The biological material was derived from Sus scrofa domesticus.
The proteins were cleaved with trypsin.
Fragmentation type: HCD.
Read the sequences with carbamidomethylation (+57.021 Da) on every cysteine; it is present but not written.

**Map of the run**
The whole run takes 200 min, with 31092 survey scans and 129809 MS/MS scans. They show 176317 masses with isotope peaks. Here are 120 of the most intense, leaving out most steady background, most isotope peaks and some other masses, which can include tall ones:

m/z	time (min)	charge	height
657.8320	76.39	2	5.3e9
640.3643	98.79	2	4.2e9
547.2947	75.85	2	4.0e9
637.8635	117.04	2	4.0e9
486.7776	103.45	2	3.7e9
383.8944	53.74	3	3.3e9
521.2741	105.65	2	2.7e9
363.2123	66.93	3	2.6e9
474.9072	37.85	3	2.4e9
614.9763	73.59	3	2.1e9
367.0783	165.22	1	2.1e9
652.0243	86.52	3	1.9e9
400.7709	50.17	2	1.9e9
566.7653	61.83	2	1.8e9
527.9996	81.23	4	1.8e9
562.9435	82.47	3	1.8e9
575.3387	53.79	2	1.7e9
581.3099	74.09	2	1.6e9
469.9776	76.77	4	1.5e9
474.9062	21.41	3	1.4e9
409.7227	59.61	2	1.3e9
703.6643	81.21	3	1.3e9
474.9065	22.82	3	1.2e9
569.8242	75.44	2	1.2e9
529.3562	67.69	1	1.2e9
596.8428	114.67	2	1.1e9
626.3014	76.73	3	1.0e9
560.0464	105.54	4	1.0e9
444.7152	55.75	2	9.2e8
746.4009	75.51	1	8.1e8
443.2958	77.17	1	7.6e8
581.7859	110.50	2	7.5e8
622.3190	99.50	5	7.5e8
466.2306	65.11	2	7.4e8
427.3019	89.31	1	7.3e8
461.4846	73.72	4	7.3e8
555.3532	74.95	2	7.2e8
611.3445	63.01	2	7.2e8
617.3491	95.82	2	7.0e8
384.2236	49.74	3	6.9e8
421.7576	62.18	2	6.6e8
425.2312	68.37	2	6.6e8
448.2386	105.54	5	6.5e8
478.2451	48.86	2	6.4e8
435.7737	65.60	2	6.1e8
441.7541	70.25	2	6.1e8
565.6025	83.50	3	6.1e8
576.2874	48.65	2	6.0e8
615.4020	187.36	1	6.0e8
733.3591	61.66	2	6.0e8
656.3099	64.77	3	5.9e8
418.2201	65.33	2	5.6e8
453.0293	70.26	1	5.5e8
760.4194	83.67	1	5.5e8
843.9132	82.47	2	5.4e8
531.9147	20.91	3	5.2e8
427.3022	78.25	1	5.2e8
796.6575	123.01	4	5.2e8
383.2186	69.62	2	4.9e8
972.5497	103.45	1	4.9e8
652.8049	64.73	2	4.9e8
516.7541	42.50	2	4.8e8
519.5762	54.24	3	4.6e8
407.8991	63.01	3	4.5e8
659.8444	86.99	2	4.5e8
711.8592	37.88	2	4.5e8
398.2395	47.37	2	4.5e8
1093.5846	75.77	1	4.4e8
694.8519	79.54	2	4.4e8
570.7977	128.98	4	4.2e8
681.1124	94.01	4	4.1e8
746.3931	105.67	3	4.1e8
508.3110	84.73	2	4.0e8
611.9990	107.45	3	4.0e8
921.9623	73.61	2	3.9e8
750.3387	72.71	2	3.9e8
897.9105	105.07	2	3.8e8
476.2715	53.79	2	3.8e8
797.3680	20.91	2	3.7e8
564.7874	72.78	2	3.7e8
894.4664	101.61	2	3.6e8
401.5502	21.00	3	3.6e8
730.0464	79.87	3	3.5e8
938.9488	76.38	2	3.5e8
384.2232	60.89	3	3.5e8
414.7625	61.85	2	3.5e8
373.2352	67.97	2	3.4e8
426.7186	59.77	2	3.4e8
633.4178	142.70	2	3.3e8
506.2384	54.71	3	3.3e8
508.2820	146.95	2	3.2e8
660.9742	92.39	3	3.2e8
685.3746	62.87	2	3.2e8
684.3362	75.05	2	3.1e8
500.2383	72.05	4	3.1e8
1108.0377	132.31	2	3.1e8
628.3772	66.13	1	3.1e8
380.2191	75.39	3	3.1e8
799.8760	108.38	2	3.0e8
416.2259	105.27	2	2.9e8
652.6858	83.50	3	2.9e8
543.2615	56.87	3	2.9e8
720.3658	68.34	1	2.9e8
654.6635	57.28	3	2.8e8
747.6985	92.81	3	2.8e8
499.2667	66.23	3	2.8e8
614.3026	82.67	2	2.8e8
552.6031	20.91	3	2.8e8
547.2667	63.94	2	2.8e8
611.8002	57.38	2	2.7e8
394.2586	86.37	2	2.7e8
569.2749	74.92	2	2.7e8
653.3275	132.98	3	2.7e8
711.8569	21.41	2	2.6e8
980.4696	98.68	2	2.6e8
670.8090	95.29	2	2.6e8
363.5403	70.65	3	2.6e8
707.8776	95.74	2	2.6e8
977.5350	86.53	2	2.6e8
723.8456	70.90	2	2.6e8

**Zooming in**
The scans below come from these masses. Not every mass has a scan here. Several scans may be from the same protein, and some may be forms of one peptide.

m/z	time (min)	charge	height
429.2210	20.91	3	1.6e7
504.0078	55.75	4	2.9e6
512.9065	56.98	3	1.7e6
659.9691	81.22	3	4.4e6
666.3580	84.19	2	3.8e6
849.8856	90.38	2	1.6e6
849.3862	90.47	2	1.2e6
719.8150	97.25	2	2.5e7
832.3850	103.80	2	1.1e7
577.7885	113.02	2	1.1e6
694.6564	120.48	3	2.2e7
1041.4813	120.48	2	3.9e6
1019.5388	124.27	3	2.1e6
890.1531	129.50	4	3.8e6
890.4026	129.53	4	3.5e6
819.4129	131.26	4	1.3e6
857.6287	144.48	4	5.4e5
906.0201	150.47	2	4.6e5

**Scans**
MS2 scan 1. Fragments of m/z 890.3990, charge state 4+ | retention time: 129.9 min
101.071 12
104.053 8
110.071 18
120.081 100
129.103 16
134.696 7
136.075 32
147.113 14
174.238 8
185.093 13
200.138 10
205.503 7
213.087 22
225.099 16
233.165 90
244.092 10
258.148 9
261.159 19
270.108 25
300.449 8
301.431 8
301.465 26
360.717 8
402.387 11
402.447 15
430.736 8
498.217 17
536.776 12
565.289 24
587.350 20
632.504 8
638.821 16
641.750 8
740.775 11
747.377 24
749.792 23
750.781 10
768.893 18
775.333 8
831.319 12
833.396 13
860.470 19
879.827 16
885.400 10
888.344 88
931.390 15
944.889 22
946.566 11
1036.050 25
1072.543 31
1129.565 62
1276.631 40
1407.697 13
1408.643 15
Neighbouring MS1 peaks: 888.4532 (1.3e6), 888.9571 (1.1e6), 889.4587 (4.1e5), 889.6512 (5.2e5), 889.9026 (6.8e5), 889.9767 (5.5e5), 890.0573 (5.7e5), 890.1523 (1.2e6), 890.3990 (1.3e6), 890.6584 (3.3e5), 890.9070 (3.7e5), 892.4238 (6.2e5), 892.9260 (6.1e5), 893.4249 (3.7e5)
Ions assigned:
y1+ +K	147.113
y6+	587.350
y7+ +C	747.377
y8+ +I	860.470
y8++	430.736
y10+ +PD	1072.543
y10++	536.776
y11+ +G	1129.565
y11++	565.289
y12+ +F	1276.631
y12++	638.821
b2+ +LF	261.159
y1-H2O+	129.103
a2+	233.165
precursor-H2O++++	885.400
internal PD-CO	185.093
internal PD	213.087
internal DQ	244.092
internal PDG	270.108
internal PDGLD	498.217
imm. Q	101.071
imm. M	104.053
imm. H	110.071
imm. F	120.081
imm. Y	136.075
Interpretation: LFPDGLDQTDMHGDSEYN[+0.9840]IMFGPDICGPGTKK via the M+2 peak (50%); else LFPDGLDQTDMHGDSEYNIMFGPDICGPGTKK via the M+3 peak (20%); else LFPDGLDQ[+0.9840]TDMHGDSEYNIMFGPDICGPGTKK via the M+2 peak (15%)
Source protein: Calreticulin (CALR, P28491)

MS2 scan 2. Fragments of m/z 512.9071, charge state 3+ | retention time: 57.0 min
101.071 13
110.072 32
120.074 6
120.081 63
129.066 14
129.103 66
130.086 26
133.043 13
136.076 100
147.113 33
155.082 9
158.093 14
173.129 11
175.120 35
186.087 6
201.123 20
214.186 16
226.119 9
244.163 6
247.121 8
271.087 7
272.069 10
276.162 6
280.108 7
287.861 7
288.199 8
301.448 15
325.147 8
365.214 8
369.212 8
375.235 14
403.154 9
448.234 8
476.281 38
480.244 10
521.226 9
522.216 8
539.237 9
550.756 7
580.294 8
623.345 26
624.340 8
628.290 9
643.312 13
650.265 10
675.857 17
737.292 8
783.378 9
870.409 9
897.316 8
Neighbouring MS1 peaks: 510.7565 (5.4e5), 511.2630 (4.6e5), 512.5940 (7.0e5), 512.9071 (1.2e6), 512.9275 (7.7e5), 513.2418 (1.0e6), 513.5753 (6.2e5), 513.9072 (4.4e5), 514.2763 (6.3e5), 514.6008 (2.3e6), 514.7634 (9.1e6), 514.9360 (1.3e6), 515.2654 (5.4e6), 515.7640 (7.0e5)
Ions assigned:
y1+ +R	175.120
y2+ +L	288.199
y3+ +S	375.235
y4+ +T	476.281
y5+ +F	623.345
y6+ +C	783.378
y7+ +S	870.409
b4+	539.237
y1-NH3+	158.093
b2-H2O+	271.087
b2-NH3+	272.069
b4-H2O+	521.226
b4-NH3+	522.216
b5-NH3+	650.265
b5-H2O++	325.147
b6-NH3+	737.292
a1+	101.071
internal SL-CO	173.129
internal SL	201.123
imm. H	110.072
imm. F	120.081
imm. C(cam)	133.043
Interpretation: QCIHQSCFTSLR (99%)
Source protein: Microfibril associated protein 5 (MFAP5, A0A8D0WIR8)

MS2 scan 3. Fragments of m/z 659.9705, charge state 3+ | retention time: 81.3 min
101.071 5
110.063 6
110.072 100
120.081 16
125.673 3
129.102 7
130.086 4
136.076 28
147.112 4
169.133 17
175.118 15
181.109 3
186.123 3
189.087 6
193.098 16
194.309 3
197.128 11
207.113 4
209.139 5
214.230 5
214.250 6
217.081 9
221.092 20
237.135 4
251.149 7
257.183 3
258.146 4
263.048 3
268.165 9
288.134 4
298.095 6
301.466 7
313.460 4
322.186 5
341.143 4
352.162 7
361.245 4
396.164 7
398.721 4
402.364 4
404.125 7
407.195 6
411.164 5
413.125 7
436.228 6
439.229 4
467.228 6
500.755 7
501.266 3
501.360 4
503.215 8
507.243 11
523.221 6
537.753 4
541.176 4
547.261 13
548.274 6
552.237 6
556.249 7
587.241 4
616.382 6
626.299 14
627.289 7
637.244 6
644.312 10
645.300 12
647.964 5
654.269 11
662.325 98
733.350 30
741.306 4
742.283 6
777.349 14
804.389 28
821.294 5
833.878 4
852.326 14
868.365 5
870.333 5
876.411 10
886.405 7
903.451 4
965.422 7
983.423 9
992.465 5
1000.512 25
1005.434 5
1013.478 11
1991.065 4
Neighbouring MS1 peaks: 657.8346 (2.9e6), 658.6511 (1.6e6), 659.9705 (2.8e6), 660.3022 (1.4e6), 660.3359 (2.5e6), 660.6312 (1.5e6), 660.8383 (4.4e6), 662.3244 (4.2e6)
Ions assigned:
y1+ +K	147.112
y3+ +EM	407.195
y8+	886.405
y12++	662.325
b5+	654.269
y1-H2O+	129.102
y1-NH3+	130.086
y6-NH3+	741.306
y9-H2O+	983.423
y10-H2O++	556.249
b5-NH3+	637.244
b14-NH3++	777.349
imm. Y	136.076
Interpretation: KACYMPPKDAGYSTEMK via the M+1 peak (40%)
Source protein: L-fuconate dehydratase (A0A8D0X955), if the peptide is right

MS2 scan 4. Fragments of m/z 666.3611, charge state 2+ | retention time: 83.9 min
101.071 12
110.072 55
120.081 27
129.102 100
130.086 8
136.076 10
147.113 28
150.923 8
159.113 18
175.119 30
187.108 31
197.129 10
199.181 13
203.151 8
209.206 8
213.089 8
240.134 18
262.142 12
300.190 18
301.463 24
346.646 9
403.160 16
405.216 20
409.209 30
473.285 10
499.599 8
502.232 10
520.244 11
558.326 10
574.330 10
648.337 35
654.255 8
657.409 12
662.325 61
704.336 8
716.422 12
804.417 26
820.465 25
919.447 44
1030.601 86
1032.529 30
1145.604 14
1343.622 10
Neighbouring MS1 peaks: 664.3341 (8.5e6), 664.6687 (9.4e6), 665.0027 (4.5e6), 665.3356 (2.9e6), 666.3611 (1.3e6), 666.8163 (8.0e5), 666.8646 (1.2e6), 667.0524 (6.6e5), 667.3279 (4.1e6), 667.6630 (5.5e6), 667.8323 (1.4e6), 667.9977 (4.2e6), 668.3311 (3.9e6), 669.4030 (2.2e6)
Ions assigned:
y1+ +R	175.119
y4+ +GQL	473.285
y5+ +T	574.330
y7+ +TE	804.417
y8+ +D	919.447
y9+ +L	1032.529
y10+ +L	1145.604
b2+ +SV	187.108
b3+ +L	300.190
a2+	159.113
imm. Q	101.071
Interpretation: SVLLDTETGQLR (99%)
Source protein: Phospholipase B-like (A0A8D1YKH7)

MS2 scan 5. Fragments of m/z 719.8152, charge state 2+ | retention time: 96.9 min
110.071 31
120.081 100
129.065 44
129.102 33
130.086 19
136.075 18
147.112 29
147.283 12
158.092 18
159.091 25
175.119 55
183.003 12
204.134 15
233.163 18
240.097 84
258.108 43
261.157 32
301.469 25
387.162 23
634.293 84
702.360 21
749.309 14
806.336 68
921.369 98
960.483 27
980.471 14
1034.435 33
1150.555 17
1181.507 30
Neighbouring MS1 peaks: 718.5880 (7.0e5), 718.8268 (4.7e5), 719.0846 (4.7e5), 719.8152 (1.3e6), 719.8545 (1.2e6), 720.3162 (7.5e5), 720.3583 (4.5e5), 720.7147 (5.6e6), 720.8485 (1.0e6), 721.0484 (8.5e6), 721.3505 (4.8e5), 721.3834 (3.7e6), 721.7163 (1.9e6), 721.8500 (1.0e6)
Ions assigned:
y1+ +R	175.119
y5+	634.293
y6+ +D	749.309
y7+ +G	806.336
y8+ +D	921.369
y9+ +L	1034.435
y10+ +F	1181.507
b2+ +EQ	258.108
y1-NH3+	158.092
b2-H2O+	240.097
b3-H2O+	387.162
internal FL-CO	233.163
internal FL	261.157
imm. F	120.081
imm. W	159.091
Interpretation: EQFLDGDGWTDR (99%)
Source protein: Calreticulin (CALR, P28491)

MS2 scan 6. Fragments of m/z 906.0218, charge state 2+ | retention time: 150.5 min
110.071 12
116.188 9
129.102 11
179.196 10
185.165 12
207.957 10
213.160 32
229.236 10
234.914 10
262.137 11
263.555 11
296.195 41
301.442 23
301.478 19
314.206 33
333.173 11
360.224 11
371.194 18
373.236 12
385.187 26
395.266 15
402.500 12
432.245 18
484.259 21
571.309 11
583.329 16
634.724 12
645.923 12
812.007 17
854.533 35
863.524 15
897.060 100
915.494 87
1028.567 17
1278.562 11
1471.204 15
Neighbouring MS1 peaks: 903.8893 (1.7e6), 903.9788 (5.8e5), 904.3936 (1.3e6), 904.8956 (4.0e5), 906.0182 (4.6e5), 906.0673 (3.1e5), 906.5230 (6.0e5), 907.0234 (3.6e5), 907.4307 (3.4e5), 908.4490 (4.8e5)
Ions assigned:
y2+ +DK	262.137
y3+ +A	333.173
y4+ +V	432.245
y9+	915.494
y10+ +I	1028.567
b2+ +VL	213.160
b3+ +T	314.206
y1-H2O+	129.102
b3-H2O+	296.195
b4-H2O+	395.266
a2+	185.165
internal LEQ	371.194
internal PGMV	385.187
internal PGMVV	484.259
Interpretation: VLTVLEQIPGMVVVADK (90%)
Source protein: Phospholipase B-like (A0A8D1YKH7)

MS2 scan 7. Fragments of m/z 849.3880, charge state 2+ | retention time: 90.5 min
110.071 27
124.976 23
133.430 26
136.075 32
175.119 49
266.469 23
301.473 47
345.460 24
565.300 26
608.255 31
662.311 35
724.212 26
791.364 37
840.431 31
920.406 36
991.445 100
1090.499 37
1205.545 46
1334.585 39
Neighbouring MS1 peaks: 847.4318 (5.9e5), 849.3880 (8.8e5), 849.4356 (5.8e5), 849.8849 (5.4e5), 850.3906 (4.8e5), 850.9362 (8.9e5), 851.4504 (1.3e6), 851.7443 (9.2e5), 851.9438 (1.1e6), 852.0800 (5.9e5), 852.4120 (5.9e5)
Ions assigned:
y1+ +R	175.119
y7+	791.364
y8+ +E	920.406
y9+ +A	991.445
y11+ +DV	1205.545
y12+ +E	1334.585
b5+	608.255
imm. Y	136.075
Interpretation: YSLEDVAEASEQSNR (99%)
Source protein: U5 small nuclear ribonucleoprotein TSSC4 (TSSC4, A0A287A8Y0)

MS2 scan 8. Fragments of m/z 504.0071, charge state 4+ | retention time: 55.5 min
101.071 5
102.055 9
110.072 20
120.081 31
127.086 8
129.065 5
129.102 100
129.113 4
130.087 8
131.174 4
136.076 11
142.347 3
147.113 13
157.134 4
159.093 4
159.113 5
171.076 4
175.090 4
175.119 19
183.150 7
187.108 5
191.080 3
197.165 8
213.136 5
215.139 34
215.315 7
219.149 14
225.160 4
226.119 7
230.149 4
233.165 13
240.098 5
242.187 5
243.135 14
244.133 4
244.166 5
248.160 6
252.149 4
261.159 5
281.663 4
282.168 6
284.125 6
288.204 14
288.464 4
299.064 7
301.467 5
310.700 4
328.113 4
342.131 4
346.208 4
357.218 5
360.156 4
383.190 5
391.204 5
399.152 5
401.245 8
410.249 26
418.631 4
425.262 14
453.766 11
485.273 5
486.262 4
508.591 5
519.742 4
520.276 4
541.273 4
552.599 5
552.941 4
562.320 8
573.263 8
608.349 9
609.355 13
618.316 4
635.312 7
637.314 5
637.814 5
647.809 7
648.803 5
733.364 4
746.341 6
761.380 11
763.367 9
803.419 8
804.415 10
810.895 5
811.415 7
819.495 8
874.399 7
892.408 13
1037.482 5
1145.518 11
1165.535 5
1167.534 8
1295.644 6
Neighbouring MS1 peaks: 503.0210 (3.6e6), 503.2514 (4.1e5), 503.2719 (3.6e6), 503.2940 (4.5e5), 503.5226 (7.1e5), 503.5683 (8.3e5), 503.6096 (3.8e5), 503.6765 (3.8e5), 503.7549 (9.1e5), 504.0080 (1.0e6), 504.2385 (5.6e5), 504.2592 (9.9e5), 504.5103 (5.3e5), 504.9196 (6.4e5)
Ions assigned:
y1+ +K	147.113
y4++ +ERA	252.149
y5+ +D	618.316
y6+ +W	804.415
y9+ +PED	1145.518
y9++	573.263
y10++ +K	637.314
y14+++	552.599
b2+ +IK	242.187
b3+ +D	357.218
y1-H2O+	129.102
y1-NH3+	130.087
y4-NH3+	486.262
b2-NH3+	225.160
b14-H2O++	810.895
imm. E	102.055
imm. R	129.113
imm. W	159.093
y10++ 13C	637.814
Interpretation: IKDPDAVKPEDWDERAK via the M+1 peak (90%)
Source protein: Calreticulin (CALR, P28491)

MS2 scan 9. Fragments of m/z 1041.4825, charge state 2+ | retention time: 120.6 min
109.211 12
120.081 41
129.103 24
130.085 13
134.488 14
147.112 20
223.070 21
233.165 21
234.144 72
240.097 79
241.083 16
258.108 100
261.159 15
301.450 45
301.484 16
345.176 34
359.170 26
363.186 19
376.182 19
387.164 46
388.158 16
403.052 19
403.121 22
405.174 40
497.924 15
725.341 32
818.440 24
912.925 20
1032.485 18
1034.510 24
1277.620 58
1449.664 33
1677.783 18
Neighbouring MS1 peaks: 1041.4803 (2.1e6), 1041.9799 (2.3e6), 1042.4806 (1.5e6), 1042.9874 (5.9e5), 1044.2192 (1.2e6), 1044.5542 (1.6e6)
Relative to scan 5, the neutral mass is about 643.33 Da heavier. Recurring here: that scan's b2+. Moved by the same mass: scan 5's y1+ to 818.440 (y6+ here), y5+ to 1277.620 (y10+ here), y7+ to 1449.664 (y12+ here), y9+ to 1677.783 (y14+ here).
Ions assigned:
y1+ +K	147.112
y2+ +S	234.144
y3+ +E	363.186
y6+ +RWI	818.440
y8+ +TD	1034.510
y10+ +GW	1277.620
y12+ +GD	1449.664
y12++	725.341
y14+ +LD	1677.783
y15++ +F	912.925
b2+ +EQ	258.108
b3+ +F	405.174
y1-H2O+	129.103
y1-NH3+	130.085
y3-H2O+	345.176
b2-H2O+	240.097
b2-NH3+	241.083
b3-H2O+	387.164
precursor-H2O++	1032.485
internal FL-CO	233.165
internal FL	261.159
internal FLD	376.182
imm. F	120.081
Interpretation: EQFLDGDGWTDRWIESK (99%)
Source protein: Calreticulin (CALR, P28491)

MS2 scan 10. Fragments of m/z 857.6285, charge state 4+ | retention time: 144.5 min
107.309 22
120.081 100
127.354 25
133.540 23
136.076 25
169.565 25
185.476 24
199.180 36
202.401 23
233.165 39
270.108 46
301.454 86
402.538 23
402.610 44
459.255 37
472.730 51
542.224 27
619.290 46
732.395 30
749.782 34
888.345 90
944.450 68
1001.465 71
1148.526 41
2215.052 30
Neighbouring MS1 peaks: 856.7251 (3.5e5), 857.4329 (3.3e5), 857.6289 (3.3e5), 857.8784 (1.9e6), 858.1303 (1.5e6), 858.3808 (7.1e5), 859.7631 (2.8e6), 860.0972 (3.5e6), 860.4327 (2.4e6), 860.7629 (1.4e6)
Ions assigned:
y5+	459.255
y6+ +C	619.290
y9+ +PDI	944.450
y9++	472.730
y10+ +G	1001.465
y11+ +F	1148.526
a2+	233.165
internal PDG	270.108
imm. F	120.081
imm. Y	136.076
Interpretation: LFPDGLDQTDMHGDSEYNIMFGPDICGPGTK (60%)
Source protein: Calreticulin (CALR, P28491), if the peptide is right

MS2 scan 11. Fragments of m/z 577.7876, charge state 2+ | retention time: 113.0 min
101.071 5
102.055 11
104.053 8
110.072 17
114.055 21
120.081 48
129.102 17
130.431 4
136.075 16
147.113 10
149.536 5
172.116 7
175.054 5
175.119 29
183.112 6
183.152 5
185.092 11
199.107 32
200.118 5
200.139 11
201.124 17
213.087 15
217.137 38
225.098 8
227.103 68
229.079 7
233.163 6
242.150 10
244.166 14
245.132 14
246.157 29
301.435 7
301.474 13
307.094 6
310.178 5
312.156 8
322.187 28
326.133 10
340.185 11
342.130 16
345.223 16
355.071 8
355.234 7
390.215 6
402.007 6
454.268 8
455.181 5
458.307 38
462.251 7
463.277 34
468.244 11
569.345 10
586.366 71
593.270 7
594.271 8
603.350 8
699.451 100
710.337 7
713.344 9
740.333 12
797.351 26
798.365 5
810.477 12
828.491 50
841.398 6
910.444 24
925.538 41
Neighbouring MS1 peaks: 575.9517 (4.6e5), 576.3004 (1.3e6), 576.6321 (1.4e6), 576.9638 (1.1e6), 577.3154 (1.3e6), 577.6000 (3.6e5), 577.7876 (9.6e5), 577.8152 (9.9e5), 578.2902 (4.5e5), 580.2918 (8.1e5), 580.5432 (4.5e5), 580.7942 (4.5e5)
Ions assigned:
y1+ +R	175.119
y2+ +F	322.187
y7+	910.444
b2+ +ML	245.132
a2+	217.137
imm. M	104.053
imm. F	120.081
Interpretation: MLLSCIDFR (99%)
Source protein: L-fuconate dehydratase (A0A8D0X955)

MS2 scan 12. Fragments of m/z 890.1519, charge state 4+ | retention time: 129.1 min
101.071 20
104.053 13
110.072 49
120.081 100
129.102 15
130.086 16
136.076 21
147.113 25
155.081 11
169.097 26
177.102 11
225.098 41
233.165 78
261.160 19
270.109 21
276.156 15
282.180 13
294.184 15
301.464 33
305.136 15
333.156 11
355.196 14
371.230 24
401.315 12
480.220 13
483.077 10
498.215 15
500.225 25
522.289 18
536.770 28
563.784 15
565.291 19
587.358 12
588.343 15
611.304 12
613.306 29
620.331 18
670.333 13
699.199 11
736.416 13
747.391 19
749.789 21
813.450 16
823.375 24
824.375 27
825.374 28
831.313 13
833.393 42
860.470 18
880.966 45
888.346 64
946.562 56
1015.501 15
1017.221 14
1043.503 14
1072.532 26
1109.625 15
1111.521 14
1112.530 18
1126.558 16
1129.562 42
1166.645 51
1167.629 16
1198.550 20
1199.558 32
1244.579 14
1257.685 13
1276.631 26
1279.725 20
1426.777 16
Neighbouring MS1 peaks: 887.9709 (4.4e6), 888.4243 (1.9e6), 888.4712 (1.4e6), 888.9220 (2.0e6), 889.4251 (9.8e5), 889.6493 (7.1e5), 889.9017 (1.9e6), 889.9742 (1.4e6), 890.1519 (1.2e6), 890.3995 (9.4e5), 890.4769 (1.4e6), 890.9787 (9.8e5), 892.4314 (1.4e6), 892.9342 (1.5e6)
Ions assigned:
y1+ +K	147.113
y6+	587.358
y6++	294.184
y7+ +C	747.391
y8+ +I	860.470
y10+ +PD	1072.532
y10++	536.770
y11+ +G	1129.562
y11++	565.291
y12+ +F	1276.631
b2+ +LF	261.160
y1-H2O+	129.102
y1-NH3+	130.086
y11-NH3+	1112.530
a2+	233.165
internal PDG	270.109
imm. Q	101.071
imm. M	104.053
imm. H	110.072
imm. F	120.081
imm. Y	136.076
Interpretation: LFPDGLDQTDMHGDSEYNIMFGPDICGPGTKK via the M+2 peak (80%); else LFPDGLDQTDMHGDSEYN[+0.9840]IMFGPDICGPGTKK via the M+1 peak (5%)
Source protein: Calreticulin (CALR, P28491)

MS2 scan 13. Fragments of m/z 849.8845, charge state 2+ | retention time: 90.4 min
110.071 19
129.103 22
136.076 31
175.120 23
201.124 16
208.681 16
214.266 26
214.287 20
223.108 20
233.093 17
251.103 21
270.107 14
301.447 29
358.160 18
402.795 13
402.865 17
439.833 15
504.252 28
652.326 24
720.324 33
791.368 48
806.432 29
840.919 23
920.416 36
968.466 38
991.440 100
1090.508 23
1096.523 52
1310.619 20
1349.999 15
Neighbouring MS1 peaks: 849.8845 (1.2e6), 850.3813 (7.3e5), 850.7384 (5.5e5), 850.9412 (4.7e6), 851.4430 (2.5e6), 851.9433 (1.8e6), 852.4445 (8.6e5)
Ions assigned:
y1+ +R	175.120
y4+ +QSN	504.252
y6+ +SE	720.324
y7+ +A	791.368
y8+ +E	920.416
y9+ +A	991.440
y10+ +V	1090.508
b2+ +YS	251.103
b2-H2O+	233.093
a2+	223.108
internal SL	201.124
internal LED	358.160
imm. Y	136.076
Interpretation: YSLEDVAEASEQSNR via the M+1 peak (99%)
Source protein: U5 small nuclear ribonucleoprotein TSSC4 (TSSC4, A0A287A8Y0)

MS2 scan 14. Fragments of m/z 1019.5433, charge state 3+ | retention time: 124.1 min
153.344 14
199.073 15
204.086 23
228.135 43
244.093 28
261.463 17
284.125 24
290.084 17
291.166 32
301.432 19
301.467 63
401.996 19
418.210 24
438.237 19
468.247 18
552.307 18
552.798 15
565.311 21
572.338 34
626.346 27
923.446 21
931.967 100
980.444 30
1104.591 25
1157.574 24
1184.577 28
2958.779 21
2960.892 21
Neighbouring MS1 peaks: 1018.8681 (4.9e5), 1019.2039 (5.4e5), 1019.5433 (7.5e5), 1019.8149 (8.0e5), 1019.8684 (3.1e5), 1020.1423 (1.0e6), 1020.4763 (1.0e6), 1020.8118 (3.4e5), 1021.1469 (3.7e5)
Ions assigned:
y3+ +GSK	291.166
y11+	1157.574
y20++	931.967
b3+ +GGL	228.135
b7+	626.346
y20-NH3++	923.446
b5-H2O+	438.237
Interpretation: GGLVEVAVPEGLAPPGAAAGPSPVETVGFHGSK via the M+2 peak (60%)
Source protein: U5 small nuclear ribonucleoprotein TSSC4 (TSSC4, A0A287A8Y0), if the peptide is right

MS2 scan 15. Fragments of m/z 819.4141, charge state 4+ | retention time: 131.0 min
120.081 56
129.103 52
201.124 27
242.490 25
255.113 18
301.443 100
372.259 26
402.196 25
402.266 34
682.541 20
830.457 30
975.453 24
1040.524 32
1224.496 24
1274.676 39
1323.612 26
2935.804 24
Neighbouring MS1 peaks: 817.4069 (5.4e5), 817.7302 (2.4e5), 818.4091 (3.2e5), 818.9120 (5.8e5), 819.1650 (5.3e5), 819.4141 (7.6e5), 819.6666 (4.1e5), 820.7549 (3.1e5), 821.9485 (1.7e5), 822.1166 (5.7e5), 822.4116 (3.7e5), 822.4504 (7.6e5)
Ions assigned:
y3+ +KPK	372.259
y7+	830.457
y11+	1274.676
y20++	1040.524
y1-H2O+	129.103
b11-H2O+	975.453
imm. F	120.081
Interpretation: KAPGFGGFGSSTVSGSSTAAMITETIIETDKPK via the M+2 peak (60%)
Source protein: Coatomer subunit delta (ARCN1, A0A287AL76), if the peptide is right

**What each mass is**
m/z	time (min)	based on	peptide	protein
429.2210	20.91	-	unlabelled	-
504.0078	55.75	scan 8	IKDPDAVKPEDWDERAK via the M+1 peak	CALR
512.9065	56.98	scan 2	QCIHQSCFTSLR	MFAP5
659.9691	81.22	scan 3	KACYMPPKDAGYSTEMK via the M+1 peak (only a guess)	L-fuconate dehydratase (A0A8D0X955), if the peptide is right
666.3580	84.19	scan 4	SVLLDTETGQLR	Phospholipase B-like (A0A8D1YKH7)
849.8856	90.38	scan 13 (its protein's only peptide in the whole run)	YSLEDVAEASEQSNR via the M+1 peak	TSSC4 (rests on one peptide)
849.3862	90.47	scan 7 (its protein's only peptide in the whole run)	YSLEDVAEASEQSNR	TSSC4 (rests on one peptide)
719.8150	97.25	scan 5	EQFLDGDGWTDR	CALR
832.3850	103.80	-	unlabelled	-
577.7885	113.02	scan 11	MLLSCIDFR	L-fuconate dehydratase (A0A8D0X955)
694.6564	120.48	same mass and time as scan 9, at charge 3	EQFLDGDGWTDRWIESK	CALR
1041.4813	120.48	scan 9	EQFLDGDGWTDRWIESK	CALR
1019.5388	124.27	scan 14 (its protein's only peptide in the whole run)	GGLVEVAVPEGLAPPGAAAGPSPVETVGFHGSK via the M+2 peak (uncertain)	TSSC4, if the peptide is right (rests on one peptide)
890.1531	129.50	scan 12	LFPDGLDQTDMHGDSEYNIMFGPDICGPGTKK via the M+2 peak (uncertain)	CALR
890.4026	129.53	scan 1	LFPDGLDQTDMHGDSEYN[+0.9840]IMFGPDICGPGTKK via the M+2 peak (uncertain)	CALR
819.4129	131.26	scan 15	KAPGFGGFGSSTVSGSSTAAMITETIIETDKPK via the M+2 peak (uncertain)	ARCN1, if the peptide is right
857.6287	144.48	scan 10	LFPDGLDQTDMHGDSEYNIMFGPDICGPGTK (uncertain)	CALR, if the peptide is right
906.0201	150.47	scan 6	VLTVLEQIPGMVVVADK	Phospholipase B-like (A0A8D1YKH7)

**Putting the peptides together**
- Scans 1, 5, 8, 9 and 12: 4 peptides of Calreticulin (CALR, P28491). These scans cover residues 25-41, 112-143 and 208-224 of its 417 residues. Scan 10 may belong here too.
- Scans 4 and 6: 2 peptides of Phospholipase B-like (A0A8D1YKH7). These scans cover residues 63-74 and 397-413 of its 595 residues.